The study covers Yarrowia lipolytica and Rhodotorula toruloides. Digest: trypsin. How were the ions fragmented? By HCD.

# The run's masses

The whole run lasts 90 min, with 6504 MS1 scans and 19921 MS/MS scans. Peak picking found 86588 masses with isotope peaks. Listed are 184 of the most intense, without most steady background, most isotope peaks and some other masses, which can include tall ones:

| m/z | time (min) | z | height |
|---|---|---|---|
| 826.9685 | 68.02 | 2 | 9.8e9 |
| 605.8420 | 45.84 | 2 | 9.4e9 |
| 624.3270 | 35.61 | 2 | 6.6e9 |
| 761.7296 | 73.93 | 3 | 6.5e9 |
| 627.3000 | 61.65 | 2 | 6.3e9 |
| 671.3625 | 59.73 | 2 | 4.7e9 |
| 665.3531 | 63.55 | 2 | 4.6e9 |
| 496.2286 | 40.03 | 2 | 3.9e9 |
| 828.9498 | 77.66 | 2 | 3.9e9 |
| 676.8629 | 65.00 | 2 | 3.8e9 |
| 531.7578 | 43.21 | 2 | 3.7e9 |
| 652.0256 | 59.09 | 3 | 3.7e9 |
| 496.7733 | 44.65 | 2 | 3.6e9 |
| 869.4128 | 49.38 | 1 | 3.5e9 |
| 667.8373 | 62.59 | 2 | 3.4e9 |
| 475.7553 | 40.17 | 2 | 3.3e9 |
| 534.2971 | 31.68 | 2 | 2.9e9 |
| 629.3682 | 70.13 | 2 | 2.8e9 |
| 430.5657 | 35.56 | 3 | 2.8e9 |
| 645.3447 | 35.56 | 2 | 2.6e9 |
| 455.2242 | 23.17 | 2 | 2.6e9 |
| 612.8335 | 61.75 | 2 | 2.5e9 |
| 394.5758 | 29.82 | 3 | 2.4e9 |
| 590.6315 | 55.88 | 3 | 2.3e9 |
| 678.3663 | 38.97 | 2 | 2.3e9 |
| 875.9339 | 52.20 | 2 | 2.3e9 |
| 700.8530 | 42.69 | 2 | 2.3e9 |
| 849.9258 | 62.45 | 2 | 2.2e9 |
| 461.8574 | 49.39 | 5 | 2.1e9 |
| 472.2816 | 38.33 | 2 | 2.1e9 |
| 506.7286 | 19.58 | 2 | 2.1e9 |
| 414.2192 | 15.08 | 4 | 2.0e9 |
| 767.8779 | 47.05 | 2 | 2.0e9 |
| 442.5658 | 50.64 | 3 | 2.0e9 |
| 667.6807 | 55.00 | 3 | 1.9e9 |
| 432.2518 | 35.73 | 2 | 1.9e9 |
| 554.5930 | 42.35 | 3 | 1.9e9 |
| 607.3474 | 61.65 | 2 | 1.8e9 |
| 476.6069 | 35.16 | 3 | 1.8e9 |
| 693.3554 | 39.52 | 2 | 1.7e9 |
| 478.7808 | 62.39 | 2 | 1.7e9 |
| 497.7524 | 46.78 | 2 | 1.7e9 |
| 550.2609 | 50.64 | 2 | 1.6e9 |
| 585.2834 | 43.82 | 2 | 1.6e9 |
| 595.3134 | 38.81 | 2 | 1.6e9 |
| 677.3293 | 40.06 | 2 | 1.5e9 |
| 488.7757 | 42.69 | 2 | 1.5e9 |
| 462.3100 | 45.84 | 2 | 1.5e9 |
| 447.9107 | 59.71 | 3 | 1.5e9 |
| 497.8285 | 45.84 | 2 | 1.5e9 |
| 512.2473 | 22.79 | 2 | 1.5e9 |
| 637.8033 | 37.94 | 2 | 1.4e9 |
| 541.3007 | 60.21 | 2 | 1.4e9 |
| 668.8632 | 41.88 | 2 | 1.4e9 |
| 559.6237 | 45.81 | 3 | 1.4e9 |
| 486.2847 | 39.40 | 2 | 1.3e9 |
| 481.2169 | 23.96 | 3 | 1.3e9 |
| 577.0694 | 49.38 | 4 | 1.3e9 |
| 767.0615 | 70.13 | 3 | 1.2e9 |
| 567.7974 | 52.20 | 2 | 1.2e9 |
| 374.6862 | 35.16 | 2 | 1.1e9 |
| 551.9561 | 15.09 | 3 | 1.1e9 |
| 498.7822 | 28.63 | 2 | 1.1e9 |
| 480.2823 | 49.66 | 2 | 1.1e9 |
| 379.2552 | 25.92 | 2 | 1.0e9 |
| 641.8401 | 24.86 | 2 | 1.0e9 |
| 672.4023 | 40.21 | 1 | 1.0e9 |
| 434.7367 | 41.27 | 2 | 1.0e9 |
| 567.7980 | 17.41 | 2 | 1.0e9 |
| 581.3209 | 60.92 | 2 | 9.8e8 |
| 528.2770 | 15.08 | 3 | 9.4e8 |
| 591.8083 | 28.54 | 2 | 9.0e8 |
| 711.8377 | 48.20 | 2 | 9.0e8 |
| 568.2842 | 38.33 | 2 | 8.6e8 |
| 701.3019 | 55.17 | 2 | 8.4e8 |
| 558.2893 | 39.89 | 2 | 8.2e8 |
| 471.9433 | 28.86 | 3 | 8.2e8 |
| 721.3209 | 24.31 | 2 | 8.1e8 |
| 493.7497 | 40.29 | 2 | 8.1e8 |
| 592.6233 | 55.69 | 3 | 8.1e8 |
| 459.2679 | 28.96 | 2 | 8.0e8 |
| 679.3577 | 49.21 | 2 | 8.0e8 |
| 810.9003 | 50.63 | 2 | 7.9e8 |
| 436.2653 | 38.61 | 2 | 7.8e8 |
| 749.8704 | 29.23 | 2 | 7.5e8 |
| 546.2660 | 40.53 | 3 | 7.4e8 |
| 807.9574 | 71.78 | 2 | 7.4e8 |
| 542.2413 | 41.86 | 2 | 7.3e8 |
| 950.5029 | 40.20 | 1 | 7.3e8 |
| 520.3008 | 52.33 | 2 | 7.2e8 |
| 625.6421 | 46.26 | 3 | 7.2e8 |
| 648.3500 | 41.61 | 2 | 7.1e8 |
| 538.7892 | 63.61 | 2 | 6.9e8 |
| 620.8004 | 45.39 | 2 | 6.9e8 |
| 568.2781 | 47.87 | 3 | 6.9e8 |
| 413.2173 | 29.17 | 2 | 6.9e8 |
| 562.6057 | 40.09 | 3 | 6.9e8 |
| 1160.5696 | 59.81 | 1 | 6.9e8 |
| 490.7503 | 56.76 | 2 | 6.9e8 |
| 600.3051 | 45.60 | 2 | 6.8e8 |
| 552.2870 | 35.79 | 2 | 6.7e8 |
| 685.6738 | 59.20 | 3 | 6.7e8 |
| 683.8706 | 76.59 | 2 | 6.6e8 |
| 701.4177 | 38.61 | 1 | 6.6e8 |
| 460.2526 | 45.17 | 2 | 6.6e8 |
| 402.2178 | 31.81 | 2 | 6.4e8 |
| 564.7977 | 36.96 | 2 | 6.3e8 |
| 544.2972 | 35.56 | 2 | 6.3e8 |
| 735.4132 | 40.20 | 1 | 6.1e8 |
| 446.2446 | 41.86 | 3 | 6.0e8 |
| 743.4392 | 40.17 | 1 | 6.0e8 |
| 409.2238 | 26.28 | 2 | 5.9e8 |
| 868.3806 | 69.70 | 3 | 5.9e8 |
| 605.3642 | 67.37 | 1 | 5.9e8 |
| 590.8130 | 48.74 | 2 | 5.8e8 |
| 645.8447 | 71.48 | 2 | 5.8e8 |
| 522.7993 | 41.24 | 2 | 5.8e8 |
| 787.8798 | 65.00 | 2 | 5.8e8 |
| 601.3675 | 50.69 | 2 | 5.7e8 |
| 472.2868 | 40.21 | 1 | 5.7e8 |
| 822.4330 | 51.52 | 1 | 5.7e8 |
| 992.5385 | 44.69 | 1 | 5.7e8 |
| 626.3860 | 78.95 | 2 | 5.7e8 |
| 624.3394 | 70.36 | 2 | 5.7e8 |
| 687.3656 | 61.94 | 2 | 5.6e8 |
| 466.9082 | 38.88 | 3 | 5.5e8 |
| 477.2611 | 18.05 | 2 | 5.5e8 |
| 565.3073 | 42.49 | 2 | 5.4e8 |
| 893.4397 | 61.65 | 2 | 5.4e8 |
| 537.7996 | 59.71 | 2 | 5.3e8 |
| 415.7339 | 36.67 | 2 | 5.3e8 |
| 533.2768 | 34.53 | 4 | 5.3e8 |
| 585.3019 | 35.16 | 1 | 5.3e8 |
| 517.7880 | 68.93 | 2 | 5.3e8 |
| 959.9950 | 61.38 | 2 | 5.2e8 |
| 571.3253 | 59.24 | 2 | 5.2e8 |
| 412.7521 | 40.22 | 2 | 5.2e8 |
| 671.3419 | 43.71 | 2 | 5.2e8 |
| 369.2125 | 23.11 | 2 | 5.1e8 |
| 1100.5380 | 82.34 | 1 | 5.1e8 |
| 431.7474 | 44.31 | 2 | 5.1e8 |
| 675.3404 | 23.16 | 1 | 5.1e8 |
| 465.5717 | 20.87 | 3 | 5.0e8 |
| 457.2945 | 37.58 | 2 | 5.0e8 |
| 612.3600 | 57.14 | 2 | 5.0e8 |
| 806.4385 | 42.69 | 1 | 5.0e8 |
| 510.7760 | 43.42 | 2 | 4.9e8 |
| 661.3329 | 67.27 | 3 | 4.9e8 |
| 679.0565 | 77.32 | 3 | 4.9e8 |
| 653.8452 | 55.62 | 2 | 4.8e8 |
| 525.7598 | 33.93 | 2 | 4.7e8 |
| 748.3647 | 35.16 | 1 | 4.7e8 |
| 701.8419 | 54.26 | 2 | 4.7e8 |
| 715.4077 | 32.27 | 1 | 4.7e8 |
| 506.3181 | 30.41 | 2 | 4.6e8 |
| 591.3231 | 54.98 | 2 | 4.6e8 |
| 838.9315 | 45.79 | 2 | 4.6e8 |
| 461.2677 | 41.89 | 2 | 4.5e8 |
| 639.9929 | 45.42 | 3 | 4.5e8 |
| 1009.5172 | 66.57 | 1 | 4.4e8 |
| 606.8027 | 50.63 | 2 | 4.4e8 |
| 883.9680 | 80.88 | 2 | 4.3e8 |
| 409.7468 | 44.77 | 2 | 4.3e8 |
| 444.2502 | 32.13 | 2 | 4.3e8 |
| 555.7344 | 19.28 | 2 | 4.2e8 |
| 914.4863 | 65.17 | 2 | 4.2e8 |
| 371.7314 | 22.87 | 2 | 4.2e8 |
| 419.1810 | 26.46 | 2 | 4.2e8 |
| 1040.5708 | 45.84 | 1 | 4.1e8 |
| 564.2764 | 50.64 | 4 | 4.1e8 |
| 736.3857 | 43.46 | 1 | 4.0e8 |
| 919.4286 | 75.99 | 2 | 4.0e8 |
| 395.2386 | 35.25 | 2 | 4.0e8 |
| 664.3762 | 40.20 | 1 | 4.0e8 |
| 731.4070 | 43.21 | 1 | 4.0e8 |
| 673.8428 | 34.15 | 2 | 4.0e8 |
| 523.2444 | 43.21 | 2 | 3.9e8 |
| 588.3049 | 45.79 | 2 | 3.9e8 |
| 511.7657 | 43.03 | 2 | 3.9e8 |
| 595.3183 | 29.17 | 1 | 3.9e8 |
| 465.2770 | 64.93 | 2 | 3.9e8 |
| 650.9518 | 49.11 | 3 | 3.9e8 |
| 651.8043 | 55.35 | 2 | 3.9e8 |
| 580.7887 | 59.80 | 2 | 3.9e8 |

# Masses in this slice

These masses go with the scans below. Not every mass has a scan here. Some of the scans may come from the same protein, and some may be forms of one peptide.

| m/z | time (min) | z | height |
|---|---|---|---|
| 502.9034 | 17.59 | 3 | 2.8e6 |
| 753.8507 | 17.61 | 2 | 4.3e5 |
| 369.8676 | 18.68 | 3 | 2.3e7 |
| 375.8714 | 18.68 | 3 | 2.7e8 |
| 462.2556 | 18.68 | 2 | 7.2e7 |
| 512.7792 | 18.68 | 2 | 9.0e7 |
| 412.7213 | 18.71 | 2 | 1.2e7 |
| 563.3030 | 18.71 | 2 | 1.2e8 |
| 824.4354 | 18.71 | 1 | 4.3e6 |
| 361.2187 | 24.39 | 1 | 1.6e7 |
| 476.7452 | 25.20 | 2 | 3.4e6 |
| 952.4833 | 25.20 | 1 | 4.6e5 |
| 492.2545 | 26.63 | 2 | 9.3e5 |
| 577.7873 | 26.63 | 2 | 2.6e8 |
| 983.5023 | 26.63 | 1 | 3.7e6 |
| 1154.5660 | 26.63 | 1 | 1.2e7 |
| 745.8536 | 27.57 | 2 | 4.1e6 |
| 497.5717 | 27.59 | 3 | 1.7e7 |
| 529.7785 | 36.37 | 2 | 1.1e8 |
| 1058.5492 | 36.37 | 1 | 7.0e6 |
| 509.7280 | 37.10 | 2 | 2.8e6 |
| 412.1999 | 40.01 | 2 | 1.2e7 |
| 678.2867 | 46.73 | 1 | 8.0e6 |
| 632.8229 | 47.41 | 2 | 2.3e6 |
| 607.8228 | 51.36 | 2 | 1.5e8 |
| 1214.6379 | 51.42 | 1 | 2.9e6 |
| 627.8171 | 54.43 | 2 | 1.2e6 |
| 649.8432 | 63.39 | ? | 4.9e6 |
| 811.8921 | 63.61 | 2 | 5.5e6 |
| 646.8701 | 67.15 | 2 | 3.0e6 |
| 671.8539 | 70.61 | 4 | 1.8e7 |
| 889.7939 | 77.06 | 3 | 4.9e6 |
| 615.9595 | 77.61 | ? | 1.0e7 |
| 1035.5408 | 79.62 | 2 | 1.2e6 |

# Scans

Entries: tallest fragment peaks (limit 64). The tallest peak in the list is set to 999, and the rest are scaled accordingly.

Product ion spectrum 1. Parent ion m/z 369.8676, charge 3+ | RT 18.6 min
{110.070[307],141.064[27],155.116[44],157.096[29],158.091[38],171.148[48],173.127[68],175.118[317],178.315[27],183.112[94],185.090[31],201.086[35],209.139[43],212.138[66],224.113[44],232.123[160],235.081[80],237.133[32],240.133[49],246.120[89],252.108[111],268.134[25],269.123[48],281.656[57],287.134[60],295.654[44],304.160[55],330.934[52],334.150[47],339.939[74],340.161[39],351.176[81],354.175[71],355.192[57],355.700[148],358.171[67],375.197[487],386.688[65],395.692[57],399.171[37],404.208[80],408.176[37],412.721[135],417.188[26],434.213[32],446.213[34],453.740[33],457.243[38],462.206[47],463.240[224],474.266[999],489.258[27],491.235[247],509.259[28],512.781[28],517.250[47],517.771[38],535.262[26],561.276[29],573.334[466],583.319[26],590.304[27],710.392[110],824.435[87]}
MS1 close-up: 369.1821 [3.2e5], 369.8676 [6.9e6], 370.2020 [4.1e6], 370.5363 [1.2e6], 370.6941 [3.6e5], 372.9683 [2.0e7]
Rank 1: T[Dehydrated]TVNHVVAER - 75% or TT[Dehydrated]VNHVVAER - 15%
Source protein: Eukaryotic translation initiation factor 3 subunit G (TIF35, A0A061ADG0)
Peak assignments for the leading candidate:
y4+	474.266
y3+	375.197
y5+	573.334
y1+	175.118
H immonium	110.070
y6++	355.700
y7++	412.721
NH internal	252.108
y6+	710.392
y7+	824.435
VNH internal	351.176
y7-NH3++	404.208
y3-NH3+	358.171
y2-NH3+	287.134
y2+	304.160
b5-H2O+	517.250
NH-CO internal	224.113
HV-CO internal	209.139
y1-NH3+	158.091
y4-NH3+	457.243
AE internal	201.086
y8-NH3++	453.740
HV internal	237.133
b2+	185.090
a2+	157.096
y9++	512.781
b5+	535.262
b5++	268.134

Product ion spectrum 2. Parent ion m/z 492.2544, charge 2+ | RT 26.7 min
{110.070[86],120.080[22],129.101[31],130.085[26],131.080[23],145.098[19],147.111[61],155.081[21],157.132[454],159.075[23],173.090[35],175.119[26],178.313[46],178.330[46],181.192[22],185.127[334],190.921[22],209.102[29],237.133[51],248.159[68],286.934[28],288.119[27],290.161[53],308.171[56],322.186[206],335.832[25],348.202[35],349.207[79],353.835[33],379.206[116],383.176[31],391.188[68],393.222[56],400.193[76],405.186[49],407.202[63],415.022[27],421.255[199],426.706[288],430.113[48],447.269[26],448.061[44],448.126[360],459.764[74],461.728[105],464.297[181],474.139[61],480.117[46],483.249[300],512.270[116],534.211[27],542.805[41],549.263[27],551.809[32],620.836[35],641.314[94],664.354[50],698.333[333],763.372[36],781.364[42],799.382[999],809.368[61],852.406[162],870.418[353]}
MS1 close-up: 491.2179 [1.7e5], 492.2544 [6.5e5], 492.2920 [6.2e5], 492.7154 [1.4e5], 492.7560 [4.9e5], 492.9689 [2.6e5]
Rank 1: LATGEYTTK - 99%
Source protein: Orotidine 5'-phosphate decarboxylase (FGENESH: predicted gene_2.190, A0A0K3C9F3)
Peak assignments:
y7+	799.382
a2+	157.132
y8+	870.418
b2+	185.127
y6+	698.333
p-H2O++	483.249
y8-H2O++	426.706
y8-H2O+	852.406
y4+	512.270
y5+	641.314
y3+	349.207
y7++	400.193
y2+	248.159
y7-H2O++	391.188
y1+	147.111
y7-H2O+	781.364
AT internal	173.090
y1-H2O+	129.101
TGE internal	288.119
y1-NH3+	130.085
TG-CO internal	131.080
TG internal	159.075
AT-H2O internal	155.081
AT-CO internal	145.098

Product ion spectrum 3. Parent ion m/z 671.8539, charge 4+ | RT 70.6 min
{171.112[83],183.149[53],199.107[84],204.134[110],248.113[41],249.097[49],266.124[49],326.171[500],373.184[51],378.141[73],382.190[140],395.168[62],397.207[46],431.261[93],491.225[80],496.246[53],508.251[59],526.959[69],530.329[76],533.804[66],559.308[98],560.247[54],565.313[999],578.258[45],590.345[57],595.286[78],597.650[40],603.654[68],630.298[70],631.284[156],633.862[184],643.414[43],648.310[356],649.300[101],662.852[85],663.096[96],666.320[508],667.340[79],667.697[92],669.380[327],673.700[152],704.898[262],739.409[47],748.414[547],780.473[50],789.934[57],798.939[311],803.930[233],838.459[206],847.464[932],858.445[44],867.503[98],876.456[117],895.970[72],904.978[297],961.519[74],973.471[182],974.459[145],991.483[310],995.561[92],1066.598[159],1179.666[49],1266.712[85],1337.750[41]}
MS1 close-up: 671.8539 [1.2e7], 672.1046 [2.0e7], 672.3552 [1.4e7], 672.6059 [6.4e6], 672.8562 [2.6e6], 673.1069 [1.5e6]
Rank 1: QHELSAPLDPTSAASLAQSHIVNIGK - 99%
Source protein: F-actin-capping protein subunit beta (FGENESH: predicted gene_10.7, A0A0K3CI44)
Peak assignments:
y17+++	565.313
y17++	847.464
y15++	748.414
b6+	666.320
PLD internal	326.171
b6-H2O+	648.310
y13++	669.380
y16++	798.939
b9+	991.483
y18++	904.978
y14++	704.898
y17-H2O++	838.459
y12++	633.862
b9-H2O+	973.471
y10+	1066.598
y20+++	673.700
b9-NH3+	974.459
b7++	382.190
b8+	876.456
y2+	204.134
y8+	867.503
y4+	431.261
y9+	995.561
y12+	1266.712
PT internal	199.107
IG internal	171.112
b4-NH3+	491.225
b5+	595.286
y5+	530.329
y19++	961.519
b3-NH3+	378.141
y18-H2O++	895.970
b12-NH3++	630.298
y18+++	603.654
y10++	533.804
b3+	395.168
b4+	508.251
y11++	590.345
y16-H2O++	789.934
b9++	496.246
b7-H2O++	373.184
y7+	780.473
b2+	266.124
b2-NH3+	249.097
y15-H2O++	739.409
APLD internal	397.207
b5-NH3+	578.258
b8-H2O+	858.445
y6+	643.414
y13+	1337.750
b2-H2O+	248.113

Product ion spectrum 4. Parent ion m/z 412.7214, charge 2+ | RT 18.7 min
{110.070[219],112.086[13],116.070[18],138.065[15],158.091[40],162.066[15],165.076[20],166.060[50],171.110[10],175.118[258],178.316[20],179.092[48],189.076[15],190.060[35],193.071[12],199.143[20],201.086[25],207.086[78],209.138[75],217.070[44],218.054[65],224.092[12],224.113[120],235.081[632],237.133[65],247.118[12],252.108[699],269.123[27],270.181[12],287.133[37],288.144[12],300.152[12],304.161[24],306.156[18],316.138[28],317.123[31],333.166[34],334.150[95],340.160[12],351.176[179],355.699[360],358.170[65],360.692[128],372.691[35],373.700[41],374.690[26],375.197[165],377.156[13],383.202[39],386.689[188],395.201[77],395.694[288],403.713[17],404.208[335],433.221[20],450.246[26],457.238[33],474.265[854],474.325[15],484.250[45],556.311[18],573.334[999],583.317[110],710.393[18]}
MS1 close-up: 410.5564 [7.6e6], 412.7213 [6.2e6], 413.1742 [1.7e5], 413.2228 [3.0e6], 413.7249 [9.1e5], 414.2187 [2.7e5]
Rank 1: NHVVAER - 99%
Source protein: Eukaryotic translation initiation factor 3 subunit G (TIF35, A0A061ADG0)
Peak assignments:
y5+	573.334
y4+	474.265
b2+	252.108
b2-NH3+	235.081
y6++	355.699
p-NH3++	404.208
y1+	175.118
H immonium	110.070
b3+	351.176
y3+	375.197
a2+	224.113
b3-NH3+	334.150
HV-CO internal	209.138
HV internal	237.133
y3-NH3+	358.170
y1-NH3+	158.091
y2-NH3+	287.133
b3-H2O+	333.166
y4-NH3+	457.238
b4+	450.246
AE internal	201.086
y2+	304.161
b4-NH3+	433.221
VV internal	199.143
y5-NH3+	556.311
y6+	710.393
p-H2O++	403.713
R-NH3 immonium	112.086
VVA internal	270.181
VAE internal	300.152
VA internal	171.110

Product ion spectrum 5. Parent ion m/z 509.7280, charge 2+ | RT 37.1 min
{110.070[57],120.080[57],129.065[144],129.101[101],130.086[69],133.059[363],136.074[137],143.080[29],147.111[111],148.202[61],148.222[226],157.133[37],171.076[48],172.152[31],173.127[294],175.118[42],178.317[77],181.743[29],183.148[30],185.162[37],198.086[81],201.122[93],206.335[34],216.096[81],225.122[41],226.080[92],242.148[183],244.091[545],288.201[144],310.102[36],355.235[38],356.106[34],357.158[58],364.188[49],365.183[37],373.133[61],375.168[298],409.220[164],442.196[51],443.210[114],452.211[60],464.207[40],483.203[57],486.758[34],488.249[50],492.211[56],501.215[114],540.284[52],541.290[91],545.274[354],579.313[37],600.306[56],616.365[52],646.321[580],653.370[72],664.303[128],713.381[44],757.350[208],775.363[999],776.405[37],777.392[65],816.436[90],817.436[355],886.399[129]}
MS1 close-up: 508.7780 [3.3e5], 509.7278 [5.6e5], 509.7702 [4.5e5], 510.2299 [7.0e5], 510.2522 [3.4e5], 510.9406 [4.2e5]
Rank 1: DQETGLC[Nethylmaleimide]K - 99%
Source protein: Eukaryotic translation initiation factor 3 subunit G (TIF35, A0A061ADG0)
Peak assignments:
y6+	775.363
y5+	646.321
b2+	244.091
y4+	545.274
y2+	375.168
y6-H2O+	757.350
y7-NH3+	886.399
y7-H2O++	443.210
p-NH3++	501.215
y1+	147.111
y1-H2O+	129.101
b2-H2O+	226.080
a2+	216.096
y1-NH3+	130.086
b3+	373.133
y7++	452.211
y2-H2O+	357.158
y3+	488.249
b3-NH3+	356.106

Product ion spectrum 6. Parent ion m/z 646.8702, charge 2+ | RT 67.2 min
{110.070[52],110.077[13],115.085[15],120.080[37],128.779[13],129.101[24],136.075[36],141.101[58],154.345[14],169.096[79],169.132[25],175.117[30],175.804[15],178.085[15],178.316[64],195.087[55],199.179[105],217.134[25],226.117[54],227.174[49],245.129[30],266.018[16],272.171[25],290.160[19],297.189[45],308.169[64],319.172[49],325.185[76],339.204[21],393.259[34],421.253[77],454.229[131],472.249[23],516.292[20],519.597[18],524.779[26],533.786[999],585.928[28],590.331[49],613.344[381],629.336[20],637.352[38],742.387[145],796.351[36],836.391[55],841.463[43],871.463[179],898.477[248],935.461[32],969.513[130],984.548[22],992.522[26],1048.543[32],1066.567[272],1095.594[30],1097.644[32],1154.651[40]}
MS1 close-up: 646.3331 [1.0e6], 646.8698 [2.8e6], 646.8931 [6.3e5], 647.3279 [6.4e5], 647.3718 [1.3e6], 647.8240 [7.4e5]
Rank 1: ILPAGVEPPFPR - 99%
Source protein: RecQ-mediated genome instability protein 1 (FGENESH: predicted gene_3.48, A0A0K3CEW2)
Peak assignments:
y10++	533.786
y5+	613.344
y10+	1066.567
y8+	898.477
y6+	742.387
PAGVE internal	454.229
y9+	969.513
a2+	199.179
PA internal	169.096
PAGV internal	325.185
PA-CO internal	141.101
PAG internal	226.117
b2+	227.174
y11++	590.331
y7+	841.463
F immonium	120.080
PF internal	245.129
y1+	175.117
y10-H2O++	524.779
y2+	272.171
PF-CO internal	217.134
LPAG internal	339.204
y4+	516.292

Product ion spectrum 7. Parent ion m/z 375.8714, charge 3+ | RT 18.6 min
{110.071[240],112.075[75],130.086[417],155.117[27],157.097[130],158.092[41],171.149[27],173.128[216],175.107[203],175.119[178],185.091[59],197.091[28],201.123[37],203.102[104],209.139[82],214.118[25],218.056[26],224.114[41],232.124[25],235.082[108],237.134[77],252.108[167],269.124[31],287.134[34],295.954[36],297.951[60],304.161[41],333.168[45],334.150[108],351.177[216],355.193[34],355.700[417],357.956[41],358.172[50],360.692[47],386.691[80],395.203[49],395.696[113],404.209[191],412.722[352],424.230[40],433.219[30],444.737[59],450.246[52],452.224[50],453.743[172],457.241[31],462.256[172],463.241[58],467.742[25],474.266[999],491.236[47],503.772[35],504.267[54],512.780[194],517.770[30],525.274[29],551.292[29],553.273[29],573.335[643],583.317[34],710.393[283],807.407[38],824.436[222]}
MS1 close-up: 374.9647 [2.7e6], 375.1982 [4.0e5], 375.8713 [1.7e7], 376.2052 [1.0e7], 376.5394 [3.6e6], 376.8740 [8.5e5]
Against scan 4, this peptide measures about 301.16 Da heavier. The two peak together, so the shorter may have broken off the longer in the ion source. The peaks in common include scan 4's y1+, y2+, y4+, y5+, y6+ and y6++. Shifted by that mass: that scan's b2+ to 553.273 (b5+ here).
Rank 1: TTVNHVVAER - 99%
Source protein: Eukaryotic translation initiation factor 3 subunit G (TIF35, A0A061ADG0)
Peak assignments:
y4+	474.266
y5+	573.335
y6++	355.700
y7++	412.722
y6+	710.393
H immonium	110.071
y7+	824.436
TV-CO internal	173.128
VNH internal	351.177
a2+	175.107
y9++	512.780
y7-NH3++	404.209
y1+	175.119
y8++	462.256
y8-NH3++	453.743
NH internal	252.108
b2+	203.102
HV-CO internal	209.139
HV internal	237.134
b2-H2O+	185.091
y9-NH3++	504.267
VNHV internal	450.246
TVNH internal	452.224
y3-NH3+	358.172
y1-NH3+	158.092
y2+	304.161
NH-CO internal	224.114
y7-NH3+	807.407
TV internal	201.123
y9-H2O++	503.772
y2-NH3+	287.134
y4-NH3+	457.241
b5+	553.273
a5+	525.274
VN internal	214.118

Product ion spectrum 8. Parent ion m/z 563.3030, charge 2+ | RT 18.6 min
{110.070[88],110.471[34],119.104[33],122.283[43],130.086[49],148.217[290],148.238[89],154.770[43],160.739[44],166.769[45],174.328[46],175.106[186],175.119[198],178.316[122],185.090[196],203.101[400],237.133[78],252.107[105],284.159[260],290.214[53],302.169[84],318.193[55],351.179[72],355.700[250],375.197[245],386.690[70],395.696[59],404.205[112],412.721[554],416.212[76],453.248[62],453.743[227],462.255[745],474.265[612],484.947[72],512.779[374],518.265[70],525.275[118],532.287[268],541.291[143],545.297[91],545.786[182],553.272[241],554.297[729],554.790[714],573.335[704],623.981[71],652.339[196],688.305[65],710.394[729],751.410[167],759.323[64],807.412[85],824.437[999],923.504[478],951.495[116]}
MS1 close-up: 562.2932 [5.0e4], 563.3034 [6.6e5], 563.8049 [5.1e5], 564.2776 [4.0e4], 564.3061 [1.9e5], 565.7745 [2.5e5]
The same neutral mass as scan 7, in a different charge state and at about the same time. Shared peaks include scan 7's y4+, y5+, y6+, y6++, y7+, y7++, y8++ and y9++.
Rank 1: TTVNHVVAER - 99%
Source protein: Eukaryotic translation initiation factor 3 subunit G (TIF35, A0A061ADG0)
Peak assignments:
y7+	824.437
y8++	462.255
p-H2O++	554.297
y6+	710.394
p-NH3++	554.790
y5+	573.335
y4+	474.265
y7++	412.721
y8+	923.504
b2+	203.101
y9++	512.779
b3-H2O+	284.159
y6++	355.700
y3+	375.197
b5+	553.272
y8-NH3++	453.743
y1+	175.119
b2-H2O+	185.090
b6+	652.339
a2+	175.106
b7+	751.410
a5+	525.275
b9+	951.495
y7-NH3++	404.205
NH internal	252.107
H immonium	110.070
y7-NH3+	807.412
b3+	302.169
HV internal	237.133
b4+	416.212
VNH internal	351.179
y8-H2O++	453.248

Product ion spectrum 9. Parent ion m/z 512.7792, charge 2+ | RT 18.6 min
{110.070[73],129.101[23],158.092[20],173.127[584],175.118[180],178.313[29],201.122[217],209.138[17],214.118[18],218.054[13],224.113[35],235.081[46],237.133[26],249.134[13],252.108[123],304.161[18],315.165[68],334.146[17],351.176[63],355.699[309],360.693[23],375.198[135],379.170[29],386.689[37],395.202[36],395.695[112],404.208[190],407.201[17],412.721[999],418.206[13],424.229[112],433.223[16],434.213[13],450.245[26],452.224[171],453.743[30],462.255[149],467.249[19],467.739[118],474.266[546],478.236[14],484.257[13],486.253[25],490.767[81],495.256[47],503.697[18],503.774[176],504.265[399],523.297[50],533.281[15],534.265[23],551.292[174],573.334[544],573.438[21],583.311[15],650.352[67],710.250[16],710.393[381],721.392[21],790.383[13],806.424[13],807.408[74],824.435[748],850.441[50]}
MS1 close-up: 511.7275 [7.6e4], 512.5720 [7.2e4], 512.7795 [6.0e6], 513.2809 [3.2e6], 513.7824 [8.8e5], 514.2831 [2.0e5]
Compared with scan 8, this peptide measures about 101.05 Da lighter. The two peak together, so the shorter may have broken off the longer in the ion source. The peaks in common include scan 8's y3+, y4+, y5+, y6+, y6++, y7+, y7++ and y8++. Shifted by that mass: scan 8's b3+ to 201.122 (b2+ here), b4+ to 315.165 (b3+ here), b5+ to 452.224 (b4+ here), b6+ to 551.292 (b5+ here), b9+ to 850.441 (b8+ here).
Rank 1: TVNHVVAER - 99%
Source protein: Eukaryotic translation initiation factor 3 subunit G (TIF35, A0A061ADG0)
Peak assignments:
y7++	412.721
y7+	824.435
a2+	173.127
y4+	474.266
y5+	573.334
p-NH3++	504.265
y6+	710.393
y6++	355.699
b2+	201.122
y7-NH3++	404.208
y1+	175.118
p-H2O++	503.774
b5+	551.292
b4+	452.224
y8++	462.255
y3+	375.198
NH internal	252.108
a4+	424.229
y7-NH3+	807.408
H immonium	110.070
b3+	315.165
VNH internal	351.176
a5+	523.297
b8+	850.441
NH-CO internal	224.113
y8-NH3++	453.743
HV internal	237.133
VNHV internal	450.245
b5-NH3+	534.265
b7+	721.392
y1-NH3+	158.092
y2+	304.161
VN internal	214.118
HV-CO internal	209.138
b5-H2O+	533.281
b4-H2O+	434.213
y7-H2O+	806.424

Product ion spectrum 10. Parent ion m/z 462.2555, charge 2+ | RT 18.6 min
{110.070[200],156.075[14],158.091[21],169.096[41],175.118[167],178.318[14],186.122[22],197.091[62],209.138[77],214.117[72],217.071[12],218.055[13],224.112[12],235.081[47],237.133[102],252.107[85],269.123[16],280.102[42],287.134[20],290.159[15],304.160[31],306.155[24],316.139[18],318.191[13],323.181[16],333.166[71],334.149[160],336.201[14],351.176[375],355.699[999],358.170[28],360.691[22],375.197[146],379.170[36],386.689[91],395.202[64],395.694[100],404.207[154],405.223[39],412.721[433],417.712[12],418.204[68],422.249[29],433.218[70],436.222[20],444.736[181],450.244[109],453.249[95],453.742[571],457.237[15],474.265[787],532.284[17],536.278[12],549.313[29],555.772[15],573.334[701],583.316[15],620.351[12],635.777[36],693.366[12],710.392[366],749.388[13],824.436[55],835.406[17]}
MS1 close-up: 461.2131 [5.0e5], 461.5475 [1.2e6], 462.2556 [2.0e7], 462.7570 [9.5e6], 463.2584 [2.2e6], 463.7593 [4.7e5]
Against scan 4, this peptide measures about 99.07 Da heavier. The two peak together, so the shorter may have broken off the longer in the ion source. Shared peaks include that scan's y1+, y2+, y3+, y4+, y5+, y6+ and y6++. Moved by the same mass: scan 4's b2+ to 351.176 (b3+ here), b3+ to 450.244 (b4+ here), b4+ to 549.313 (b5+ here).
Rank 1: VNHVVAER - 99%
Source protein: Eukaryotic translation initiation factor 3 subunit G (TIF35, A0A061ADG0)
Peak assignments:
y6++	355.699
y4+	474.265
y5+	573.334
p-NH3++	453.742
y7++	412.721
b3+	351.176
y6+	710.392
H immonium	110.070
y1+	175.118
b3-NH3+	334.149
y7-NH3++	404.207
y3+	375.197
b4+	450.244
HV internal	237.133
p-H2O++	453.249
NH internal	252.107
HV-CO internal	209.138
b2+	214.117
b3-H2O+	333.166
b4-NH3+	433.218
b2-NH3+	197.091
y7+	824.436
y2+	304.160
a4+	422.249
b5+	549.313
y3-NH3+	358.170
a2+	186.122
y1-NH3+	158.091
y2-NH3+	287.134
b5-NH3+	532.284
a3+	323.181
y4-NH3+	457.237
HVV internal	336.201
b7+	749.388
b6+	620.351
y6-NH3+	693.366
NH-CO internal	224.112

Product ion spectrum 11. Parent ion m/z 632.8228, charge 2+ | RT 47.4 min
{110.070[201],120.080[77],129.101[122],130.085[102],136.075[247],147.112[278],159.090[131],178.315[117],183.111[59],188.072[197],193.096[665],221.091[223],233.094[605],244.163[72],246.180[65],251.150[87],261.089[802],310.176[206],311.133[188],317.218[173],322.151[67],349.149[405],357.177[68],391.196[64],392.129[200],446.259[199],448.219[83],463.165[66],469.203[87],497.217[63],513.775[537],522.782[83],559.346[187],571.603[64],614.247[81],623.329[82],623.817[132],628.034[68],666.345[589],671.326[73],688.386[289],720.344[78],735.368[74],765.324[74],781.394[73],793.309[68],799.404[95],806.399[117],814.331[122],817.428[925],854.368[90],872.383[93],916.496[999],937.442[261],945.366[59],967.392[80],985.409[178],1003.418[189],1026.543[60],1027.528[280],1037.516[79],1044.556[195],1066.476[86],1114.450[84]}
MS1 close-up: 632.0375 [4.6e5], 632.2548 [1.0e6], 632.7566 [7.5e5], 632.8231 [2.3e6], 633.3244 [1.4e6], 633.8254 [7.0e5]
Rank 1: GYQVEEIEAVK - 99%
Source protein: RecQ-mediated genome instability protein 1 (FGENESH: predicted gene_3.48, A0A0K3CEW2)
Peak assignments:
y8+	916.496
y7+	817.428
a2+	193.096
y9-H2O++	513.775
b3+	349.149
y6+	688.386
y9-NH3+	1027.528
y1+	147.112
Y immonium	136.075
b2+	221.091
y4+	446.259
y9+	1044.556
y5+	559.346
y3+	317.218
p-H2O++	623.817
y1-H2O+	129.101
y1-NH3+	130.085
b4+	448.219
y9++	522.782
QVE internal	357.177
y2+	246.180
YQV internal	391.196
y9-H2O+	1026.543

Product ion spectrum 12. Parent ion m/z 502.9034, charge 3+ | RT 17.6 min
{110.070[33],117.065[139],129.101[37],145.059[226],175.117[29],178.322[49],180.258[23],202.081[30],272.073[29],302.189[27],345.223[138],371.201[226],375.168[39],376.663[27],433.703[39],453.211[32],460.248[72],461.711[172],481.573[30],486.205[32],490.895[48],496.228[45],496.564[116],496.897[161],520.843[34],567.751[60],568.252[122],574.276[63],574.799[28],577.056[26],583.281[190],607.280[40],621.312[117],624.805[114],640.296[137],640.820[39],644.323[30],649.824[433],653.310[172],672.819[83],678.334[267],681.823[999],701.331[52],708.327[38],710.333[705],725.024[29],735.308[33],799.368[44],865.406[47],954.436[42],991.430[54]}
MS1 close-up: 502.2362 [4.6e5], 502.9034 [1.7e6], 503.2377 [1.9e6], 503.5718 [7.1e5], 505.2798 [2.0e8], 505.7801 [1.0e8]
Rank 1: SGGGTRPGETM[Oxidation]N[Deamidated]GLR - 99%
Source protein: Eukaryotic translation initiation factor 3 subunit G (TIF35, A0A061ADG0)
Peak assignments:
y13++	681.823
y14++	710.333
y13-CH4SO++	649.824
y14-CH4SO++	678.334
b2+	145.059
y12++	653.310
p-H2O+++	496.897
a2+	117.065
y3+	345.223
y12-CH4SO++	621.312
y11++	624.805
y13-H2O++	672.819
y4+	460.248
y10++	574.276
y9+	991.430
y14-H2O++	701.331
y9++	496.228
b9+	799.368
y5+	607.280
y6+	708.327
b3+	202.081
y1+	175.117

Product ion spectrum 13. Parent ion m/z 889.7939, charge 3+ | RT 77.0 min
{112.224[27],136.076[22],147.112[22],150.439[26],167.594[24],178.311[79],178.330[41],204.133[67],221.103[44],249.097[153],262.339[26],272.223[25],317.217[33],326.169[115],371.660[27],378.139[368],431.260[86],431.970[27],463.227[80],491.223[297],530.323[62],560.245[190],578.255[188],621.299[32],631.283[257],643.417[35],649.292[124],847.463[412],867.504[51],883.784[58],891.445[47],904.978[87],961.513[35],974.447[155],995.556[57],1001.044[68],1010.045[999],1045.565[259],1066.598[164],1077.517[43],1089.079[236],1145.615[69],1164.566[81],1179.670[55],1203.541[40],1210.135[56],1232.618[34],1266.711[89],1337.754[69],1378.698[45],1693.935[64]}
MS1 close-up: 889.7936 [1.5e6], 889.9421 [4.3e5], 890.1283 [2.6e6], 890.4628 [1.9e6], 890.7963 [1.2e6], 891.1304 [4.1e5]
Against scan 3, this peptide measures about 17.03 Da lighter. The peaks in common include that scan's y8+, y9+, y10+, y12+, y13+, y17++, y18++ and y19++. Moved by the same mass: that scan's b2+ to 249.097, b3+ to 378.139, b4+ to 491.223, b5+ to 578.255, b6+ to 649.292.
Rank 1: [Gln->pyro-Glu]-QHELSAPLDPTSAASLAQSHIVNIGK - 99%
Source protein: F-actin-capping protein subunit beta (FGENESH: predicted gene_10.7, A0A0K3CI44)
Peak assignments:
y20++	1010.045
y17++	847.463
b3+	378.139
b4+	491.223
y21++	1045.565
b6-H2O+	631.283
y22++	1089.079
b5-H2O+	560.245
b5+	578.255
y10+	1066.598
b9+	974.447
b2+	249.097
b6+	649.292
PLD internal	326.169
y12+	1266.711
y18++	904.978
y4+	431.260
a4+	463.227
y23++	1145.615
y13+	1337.754
y20-H2O++	1001.044
y2+	204.133
y17+	1693.935
y5+	530.323
p-H2O+++	883.784
y9+	995.556
y24++	1210.135
y11+	1179.670
y8+	867.504
a2+	221.103
y19++	961.513
y6+	643.417
b24++	1232.618
y3+	317.217
b12-H2O++	621.299
y1+	147.112

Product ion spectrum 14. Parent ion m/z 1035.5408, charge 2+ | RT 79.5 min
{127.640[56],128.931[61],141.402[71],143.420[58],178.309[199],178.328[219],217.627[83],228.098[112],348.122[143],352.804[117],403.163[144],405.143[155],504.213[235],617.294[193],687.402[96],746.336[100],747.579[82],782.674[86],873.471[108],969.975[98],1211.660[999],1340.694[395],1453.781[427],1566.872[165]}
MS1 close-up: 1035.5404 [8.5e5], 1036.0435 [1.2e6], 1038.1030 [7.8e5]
Rank 1: none found

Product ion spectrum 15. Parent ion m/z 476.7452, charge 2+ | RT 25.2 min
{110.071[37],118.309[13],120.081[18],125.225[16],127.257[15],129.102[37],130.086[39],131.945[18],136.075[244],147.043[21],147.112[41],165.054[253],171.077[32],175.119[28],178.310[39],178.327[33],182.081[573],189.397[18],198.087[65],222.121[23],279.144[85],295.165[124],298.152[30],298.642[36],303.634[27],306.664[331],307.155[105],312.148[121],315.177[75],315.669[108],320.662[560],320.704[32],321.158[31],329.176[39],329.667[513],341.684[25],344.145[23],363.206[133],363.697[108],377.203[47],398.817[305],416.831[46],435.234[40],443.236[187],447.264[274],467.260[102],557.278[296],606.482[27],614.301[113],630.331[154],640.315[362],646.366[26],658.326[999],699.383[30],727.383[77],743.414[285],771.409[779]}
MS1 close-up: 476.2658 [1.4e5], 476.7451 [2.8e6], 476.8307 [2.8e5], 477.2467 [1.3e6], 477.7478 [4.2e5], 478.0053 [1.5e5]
Rank 1: RSAQNTLY - 95%
Source protein: Valine--tRNA ligase, mitochondrial (AAT19DRAFT_16528, A0A2T0A3L0)
Peak assignments:
b6+	658.326
b7+	771.409
y1+	182.081
b6-H2O++	320.662
b6++	329.667
b6-H2O+	640.315
b5+	557.278
a7+	743.414
Y immonium	136.075
b4+	443.236
a6+	630.331
y2+	295.165
b5++	279.144
b3+	315.177
b7-H2O++	377.203
b3-NH3+	298.152
b4++	222.121

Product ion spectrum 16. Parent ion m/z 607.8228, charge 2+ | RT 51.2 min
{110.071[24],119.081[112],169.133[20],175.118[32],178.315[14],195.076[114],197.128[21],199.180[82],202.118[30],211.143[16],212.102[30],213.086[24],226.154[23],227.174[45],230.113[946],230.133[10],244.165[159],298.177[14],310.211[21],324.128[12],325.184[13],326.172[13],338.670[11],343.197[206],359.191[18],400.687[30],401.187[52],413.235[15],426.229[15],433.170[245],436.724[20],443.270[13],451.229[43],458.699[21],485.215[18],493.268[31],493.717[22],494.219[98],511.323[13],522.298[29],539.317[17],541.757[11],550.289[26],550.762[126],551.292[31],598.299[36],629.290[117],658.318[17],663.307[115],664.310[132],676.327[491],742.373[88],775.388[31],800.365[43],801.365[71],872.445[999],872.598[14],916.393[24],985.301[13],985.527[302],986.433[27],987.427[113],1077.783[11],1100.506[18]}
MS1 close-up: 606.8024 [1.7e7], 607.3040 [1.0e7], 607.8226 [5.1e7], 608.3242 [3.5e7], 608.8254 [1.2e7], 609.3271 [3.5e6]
Rank 1: TQLPVPGYDPK - 99%
Source protein: Valine--tRNA ligase, mitochondrial (AAT19DRAFT_16528, A0A2T0A3L0)
Peak assignments:
y8+	872.445
b2+	230.113
y6+	676.327
y9+	985.527
PGYD internal	433.170
b3+	343.197
y2+	244.165
PVPGYD internal	629.290
y9++	493.268
y7+	775.388
a2+	202.118
b2-H2O+	212.102
b2-NH3+	213.086
y2-H2O+	226.154
PV internal	197.128
LPV internal	310.211
PV-CO internal	169.133
y8++	436.724
y3+	359.191
y6-H2O+	658.318
b5+	539.317
LP internal	211.143
b3-H2O+	325.184
b3-NH3+	326.172
a5+	511.323
y6++	338.670

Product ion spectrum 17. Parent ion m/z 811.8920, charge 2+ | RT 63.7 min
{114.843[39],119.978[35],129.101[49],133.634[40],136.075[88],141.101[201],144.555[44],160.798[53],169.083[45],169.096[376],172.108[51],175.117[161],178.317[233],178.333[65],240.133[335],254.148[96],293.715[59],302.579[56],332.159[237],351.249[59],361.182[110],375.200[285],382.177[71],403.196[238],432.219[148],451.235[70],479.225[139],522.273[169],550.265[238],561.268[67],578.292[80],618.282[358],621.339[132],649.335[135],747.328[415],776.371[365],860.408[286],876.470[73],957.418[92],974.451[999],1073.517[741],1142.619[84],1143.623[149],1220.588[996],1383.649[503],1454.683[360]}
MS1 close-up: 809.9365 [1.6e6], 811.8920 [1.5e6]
Rank 1: APAYFVNLEGEAADR - 99%
Source protein: Valine--tRNA ligase, mitochondrial (AAT19DRAFT_16528, A0A2T0A3L0)
Peak assignments:
y9+	974.451
y11+	1220.588
y10+	1073.517
y12+	1383.649
y7+	747.328
b2+	169.096
y14++	776.371
y13+	1454.683
y6+	618.282
b3+	240.133
y8+	860.408
a4+	375.200
b4+	403.196
b5+	550.265
PAY internal	332.159
a2+	141.101
a5+	522.273
y1+	175.117
y4+	432.219
PAYF internal	479.225
b6+	649.335
a6+	621.339
y3+	361.182
y9-NH3+	957.418
Y immonium	136.075
PAYFV internal	578.292
AYF internal	382.177

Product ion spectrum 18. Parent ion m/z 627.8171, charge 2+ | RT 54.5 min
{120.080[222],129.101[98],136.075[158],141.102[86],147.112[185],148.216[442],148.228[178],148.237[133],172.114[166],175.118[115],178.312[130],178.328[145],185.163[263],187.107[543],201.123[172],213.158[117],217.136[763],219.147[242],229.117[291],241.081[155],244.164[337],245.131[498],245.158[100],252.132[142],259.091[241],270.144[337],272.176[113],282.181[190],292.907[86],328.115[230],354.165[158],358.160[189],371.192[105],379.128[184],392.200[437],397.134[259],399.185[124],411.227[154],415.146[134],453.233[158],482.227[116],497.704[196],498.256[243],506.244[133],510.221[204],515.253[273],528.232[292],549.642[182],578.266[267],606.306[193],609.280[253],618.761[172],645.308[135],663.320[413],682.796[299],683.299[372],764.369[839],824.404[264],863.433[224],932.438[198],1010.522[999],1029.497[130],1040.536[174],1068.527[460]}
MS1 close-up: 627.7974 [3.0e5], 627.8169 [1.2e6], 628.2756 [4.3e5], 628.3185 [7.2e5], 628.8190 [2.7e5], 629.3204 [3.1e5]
Rank 1: MIFVTGPGHGAPA - 99%
Source protein: BY PROTMAP: gi|647398297|emb|CDR42071.1| RHTO0S06e09450g1_1 [Rhodosporidium toruloides] (FGENESH: predicted gene_3.560, A0A0K3CBI4)
Peak assignments:
y11+	1010.522
y9+	764.369
a2+	217.136
y2+	187.107
b2+	245.131
b11+	1068.527
b3+	392.200
y8+	663.320
y10+	863.433
F immonium	120.080
y7+	606.306
a11+	1040.536

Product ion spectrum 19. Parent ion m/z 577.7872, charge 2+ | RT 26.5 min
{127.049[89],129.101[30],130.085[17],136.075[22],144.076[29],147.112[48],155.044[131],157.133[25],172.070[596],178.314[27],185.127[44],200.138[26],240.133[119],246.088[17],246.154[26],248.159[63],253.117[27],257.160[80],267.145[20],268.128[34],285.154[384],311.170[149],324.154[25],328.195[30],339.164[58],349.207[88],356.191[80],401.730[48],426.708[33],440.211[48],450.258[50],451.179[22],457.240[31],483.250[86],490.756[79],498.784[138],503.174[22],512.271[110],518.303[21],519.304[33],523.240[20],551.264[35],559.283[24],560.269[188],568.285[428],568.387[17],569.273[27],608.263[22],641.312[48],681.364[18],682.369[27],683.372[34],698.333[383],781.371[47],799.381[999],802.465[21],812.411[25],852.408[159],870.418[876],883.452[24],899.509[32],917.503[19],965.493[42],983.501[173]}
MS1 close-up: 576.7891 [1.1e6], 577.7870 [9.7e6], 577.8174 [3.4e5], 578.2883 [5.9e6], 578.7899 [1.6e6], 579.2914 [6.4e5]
Compared with scan 2, this peptide measures about 171.07 Da heavier. The two peak together, so the shorter may have broken off the longer in the ion source. Recurring here: scan 2's y1+, y2+, y3+, y4+, y5+, y6+, y7+ and y8+. Moved by the same mass: that scan's b2+ to 356.191 (b4+ here).
Rank 1: GNLATGEYTTK - 99%
Source protein: Orotidine 5'-phosphate decarboxylase (FGENESH: predicted gene_2.190, A0A0K3C9F3)
Peak assignments:
y7+	799.381
y8+	870.418
b2+	172.070
b3+	285.154
y6+	698.333
y9+	983.501
y8-H2O+	852.408
b2-NH3+	155.044
y4+	512.271
y3+	349.207
y9-H2O++	483.250
b4+	356.191
a3+	257.160
y2+	248.159
b4-NH3+	339.164
y5+	641.312
b5-NH3+	440.211
y1+	147.112
y7-H2O+	781.371
LA internal	185.127
y9-H2O+	965.493
b3-NH3+	268.128
y8-H2O++	426.708
b5+	457.240
y1-H2O+	129.101
a4+	328.195
a2+	144.076
p-NH3++	569.273
LA-CO internal	157.133
TGEY internal	451.179
Y immonium	136.075
b3-H2O+	267.145
y1-NH3+	130.085

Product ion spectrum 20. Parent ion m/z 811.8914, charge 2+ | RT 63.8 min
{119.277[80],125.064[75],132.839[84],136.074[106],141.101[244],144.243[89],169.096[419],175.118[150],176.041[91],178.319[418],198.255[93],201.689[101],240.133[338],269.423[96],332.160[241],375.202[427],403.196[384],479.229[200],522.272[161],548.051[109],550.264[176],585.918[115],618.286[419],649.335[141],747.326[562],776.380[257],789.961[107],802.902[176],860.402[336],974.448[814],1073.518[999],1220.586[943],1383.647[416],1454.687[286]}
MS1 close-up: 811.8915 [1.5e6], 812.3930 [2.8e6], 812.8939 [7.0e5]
Same precursor as scan 17 and at about the same time. Shared peaks include that scan's y7+, y8+, y9+, y10+, y11+, y12+, y13+ and y14++.
Rank 1: APAYFVNLEGEAADR - 99%
Source protein: Valine--tRNA ligase, mitochondrial (AAT19DRAFT_16528, A0A2T0A3L0)
Peak assignments:
y10+	1073.518
y11+	1220.586
y9+	974.448
y7+	747.326
a4+	375.202
y6+	618.286
b2+	169.096
y12+	1383.647
b4+	403.196
b3+	240.133
y8+	860.402
y13+	1454.687
y14++	776.380
a2+	141.101
PAY internal	332.160
PAYF internal	479.229
b5+	550.264
a5+	522.272
y1+	175.118
b6+	649.335
Y immonium	136.074

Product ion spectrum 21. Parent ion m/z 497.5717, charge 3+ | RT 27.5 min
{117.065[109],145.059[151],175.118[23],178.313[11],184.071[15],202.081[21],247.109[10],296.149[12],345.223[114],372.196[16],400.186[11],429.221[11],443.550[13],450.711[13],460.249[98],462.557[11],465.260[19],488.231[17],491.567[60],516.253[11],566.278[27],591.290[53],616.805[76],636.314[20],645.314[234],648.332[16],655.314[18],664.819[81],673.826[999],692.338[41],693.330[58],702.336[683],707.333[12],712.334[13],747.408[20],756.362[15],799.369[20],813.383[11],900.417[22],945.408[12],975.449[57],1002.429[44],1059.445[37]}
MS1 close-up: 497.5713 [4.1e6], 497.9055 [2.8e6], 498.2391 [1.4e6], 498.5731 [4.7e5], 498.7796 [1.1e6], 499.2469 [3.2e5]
Relative to scan 12, the neutral mass is about 16.00 Da lighter. The peaks in common include that scan's b2+, b3+, b9+, y1+, y3+ and y4+. Moved by the same mass, divided by the ion's charge: scan 12's y5+ to 591.290, y6+ to 692.338, y9+ to 975.449, y9++ to 488.231, y10++ to 566.278.
Rank 1: SGGGTRPGETMN[Deamidated]GLR - 99%
Source protein: Eukaryotic translation initiation factor 3 subunit G (TIF35, A0A061ADG0)
Peak assignments:
y13++	673.826
y14++	702.336
y12++	645.314
b2+	145.059
y3+	345.223
a2+	117.065
y4+	460.249
y13-H2O++	664.819
y11++	616.805
p-H2O+++	491.567
y14-H2O++	693.330
y9+	975.449
y5+	591.290
y6+	692.338
y10++	566.278
y1+	175.118
b10+	900.417
b3+	202.081
b9+	799.369
y12-H2O++	636.314
y9++	488.231
GGTR internal	372.196
b3-H2O+	184.071
b10++	450.711
y5++	296.149
b9++	400.186
b6+	516.253

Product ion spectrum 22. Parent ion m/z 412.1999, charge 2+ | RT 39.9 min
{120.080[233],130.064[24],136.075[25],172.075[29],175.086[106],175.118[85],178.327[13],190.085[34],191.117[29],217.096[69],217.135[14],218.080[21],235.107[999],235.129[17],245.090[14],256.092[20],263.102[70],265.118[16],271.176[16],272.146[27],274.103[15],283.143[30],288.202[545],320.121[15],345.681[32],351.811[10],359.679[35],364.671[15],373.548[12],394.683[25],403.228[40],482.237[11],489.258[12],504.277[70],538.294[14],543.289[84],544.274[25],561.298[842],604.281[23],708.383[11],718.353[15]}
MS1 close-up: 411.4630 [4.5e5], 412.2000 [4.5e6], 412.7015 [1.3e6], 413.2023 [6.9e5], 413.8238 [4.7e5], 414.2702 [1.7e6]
Rank 1: DFGTDLR - 80%
Source protein: BY PROTMAP: gi|647398297|emb|CDR42071.1| RHTO0S06e09450g1_1 [Rhodosporidium toruloides] (FGENESH: predicted gene_3.560, A0A0K3CBI4), if the peptide is right
Peak assignments:
a2+	235.107
y5+	561.298
y2+	288.202
F immonium	120.080
y1+	175.118
y5-H2O+	543.289
b2+	263.102
y4+	504.277
y3+	403.228
y6-H2O++	345.681
y5-H2O++	272.146
y5-NH3+	544.274
GTD-H2O internal	256.092
y2-NH3+	271.176
GTD internal	274.103
b3+	320.121
b2-H2O+	245.090

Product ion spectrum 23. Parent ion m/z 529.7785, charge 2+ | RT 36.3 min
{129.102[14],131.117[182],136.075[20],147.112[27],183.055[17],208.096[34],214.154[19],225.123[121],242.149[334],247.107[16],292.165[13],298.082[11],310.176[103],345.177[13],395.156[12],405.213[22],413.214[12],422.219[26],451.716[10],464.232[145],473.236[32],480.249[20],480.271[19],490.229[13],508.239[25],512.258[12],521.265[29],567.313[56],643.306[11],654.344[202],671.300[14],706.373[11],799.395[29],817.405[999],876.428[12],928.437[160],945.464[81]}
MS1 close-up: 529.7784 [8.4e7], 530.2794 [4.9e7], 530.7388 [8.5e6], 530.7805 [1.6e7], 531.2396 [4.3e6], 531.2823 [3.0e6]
Rank 1: LQYSSGIYK - 99%
Source protein: Orotidine 5'-phosphate decarboxylase (FGENESH: predicted gene_2.190, A0A0K3C9F3)
Peak assignments:
y7+	817.405
b2+	242.149
y6+	654.344
y8-NH3+	928.437
y8-H2O++	464.232
b2-NH3+	225.123
y2+	310.176
y8+	945.464
y5+	567.313
y8++	473.236
y7-H2O+	799.395
p-NH3++	521.265
y1+	147.112
b3+	405.213
Y immonium	136.075
a2+	214.154
y1-H2O+	129.102
SSGI internal	345.177
y2-H2O+	292.165
YSSG internal	395.156

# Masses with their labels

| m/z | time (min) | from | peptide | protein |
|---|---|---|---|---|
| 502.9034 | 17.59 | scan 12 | SGGGTRPGETM[Oxidation]N[Deamidated]GLR | TIF35 |
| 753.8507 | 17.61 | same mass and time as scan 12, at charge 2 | SGGGTRPGETM[Oxidation]N[Deamidated]GLR | TIF35 |
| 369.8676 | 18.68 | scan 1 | T[Dehydrated]TVNHVVAER (site uncertain) | TIF35 |
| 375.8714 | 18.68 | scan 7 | TTVNHVVAER | TIF35 |
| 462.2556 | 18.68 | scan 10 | VNHVVAER | TIF35 |
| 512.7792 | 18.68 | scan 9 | TVNHVVAER | TIF35 |
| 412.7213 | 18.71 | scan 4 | NHVVAER | TIF35 |
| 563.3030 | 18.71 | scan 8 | TTVNHVVAER | TIF35 |
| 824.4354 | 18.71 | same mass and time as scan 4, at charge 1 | NHVVAER | TIF35 |
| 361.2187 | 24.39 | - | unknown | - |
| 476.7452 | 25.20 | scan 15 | RSAQNTLY | Valine--tRNA ligase, mitochondrial (A0A2T0A3L0) |
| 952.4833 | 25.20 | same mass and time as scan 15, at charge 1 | RSAQNTLY | Valine--tRNA ligase, mitochondrial (A0A2T0A3L0) |
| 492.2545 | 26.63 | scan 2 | LATGEYTTK | Orotidine 5'-phosphate decarboxylase (A0A0K3C9F3) |
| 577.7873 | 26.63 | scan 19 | GNLATGEYTTK | Orotidine 5'-phosphate decarboxylase (A0A0K3C9F3) |
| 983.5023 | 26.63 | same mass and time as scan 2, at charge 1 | LATGEYTTK | Orotidine 5'-phosphate decarboxylase (A0A0K3C9F3) |
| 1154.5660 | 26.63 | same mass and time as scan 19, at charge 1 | GNLATGEYTTK | Orotidine 5'-phosphate decarboxylase (A0A0K3C9F3) |
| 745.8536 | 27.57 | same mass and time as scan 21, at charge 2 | SGGGTRPGETMN[Deamidated]GLR | TIF35 |
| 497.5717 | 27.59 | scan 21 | SGGGTRPGETMN[Deamidated]GLR | TIF35 |
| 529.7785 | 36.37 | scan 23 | LQYSSGIYK | Orotidine 5'-phosphate decarboxylase (A0A0K3C9F3) |
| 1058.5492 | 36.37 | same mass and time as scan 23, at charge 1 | LQYSSGIYK | Orotidine 5'-phosphate decarboxylase (A0A0K3C9F3) |
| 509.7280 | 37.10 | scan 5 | DQETGLC[Nethylmaleimide]K | TIF35 |
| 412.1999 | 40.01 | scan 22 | DFGTDLR (uncertain) | BY PROTMAP: gi|647398297|emb|CDR42071.1| RHTO0S06e09450g1_1 [Rhodosporidium toruloides] (A0A0K3CBI4), if the peptide is right |
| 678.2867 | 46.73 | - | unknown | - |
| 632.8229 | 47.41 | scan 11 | GYQVEEIEAVK | RecQ-mediated genome instability protein 1 (A0A0K3CEW2) |
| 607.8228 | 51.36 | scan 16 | TQLPVPGYDPK | Valine--tRNA ligase, mitochondrial (A0A2T0A3L0) |
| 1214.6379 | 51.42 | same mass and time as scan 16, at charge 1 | TQLPVPGYDPK | Valine--tRNA ligase, mitochondrial (A0A2T0A3L0) |
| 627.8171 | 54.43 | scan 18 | MIFVTGPGHGAPA | BY PROTMAP: gi|647398297|emb|CDR42071.1| RHTO0S06e09450g1_1 [Rhodosporidium toruloides] (A0A0K3CBI4) |
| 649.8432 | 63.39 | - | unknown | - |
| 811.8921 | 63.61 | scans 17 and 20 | APAYFVNLEGEAADR | Valine--tRNA ligase, mitochondrial (A0A2T0A3L0) |
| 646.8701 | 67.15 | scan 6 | ILPAGVEPPFPR | RecQ-mediated genome instability protein 1 (A0A0K3CEW2) |
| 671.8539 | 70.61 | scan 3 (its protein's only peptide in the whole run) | QHELSAPLDPTSAASLAQSHIVNIGK | F-actin-capping protein subunit beta (A0A0K3CI44) (rests on one peptide) |
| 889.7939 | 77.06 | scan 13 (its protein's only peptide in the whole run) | [Gln->pyro-Glu]-QHELSAPLDPTSAASLAQSHIVNIGK | F-actin-capping protein subunit beta (A0A0K3CI44) (rests on one peptide) |
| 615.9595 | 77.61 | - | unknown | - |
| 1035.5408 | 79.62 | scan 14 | unknown | - |

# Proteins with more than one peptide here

- Scans 1, 4, 5, 7, 8, 9, 10, 12 and 21: 6 peptides of Eukaryotic translation initiation factor 3 subunit G (TIF35, A0A061ADG0). These scans cover residues 56-65, 182-196 and 241-248 of its 296 residues.
- Scans 2, 19 and 23: 3 peptides of Orotidine 5'-phosphate decarboxylase (FGENESH: predicted gene_2.190, A0A0K3C9F3). These scans cover residues 105-113 and 156-166 of its 279 residues.
- Scans 6 and 11: 2 peptides of RecQ-mediated genome instability protein 1 (FGENESH: predicted gene_3.48, A0A0K3CEW2). These scans cover residues 152-163 and 222-232 of its 430 residues.
- Scans 15, 16, 17 and 20: 3 peptides of Valine--tRNA ligase, mitochondrial (AAT19DRAFT_16528, A0A2T0A3L0). These scans cover residues 365-375, 599-613 and 908-915 of its 1129 residues.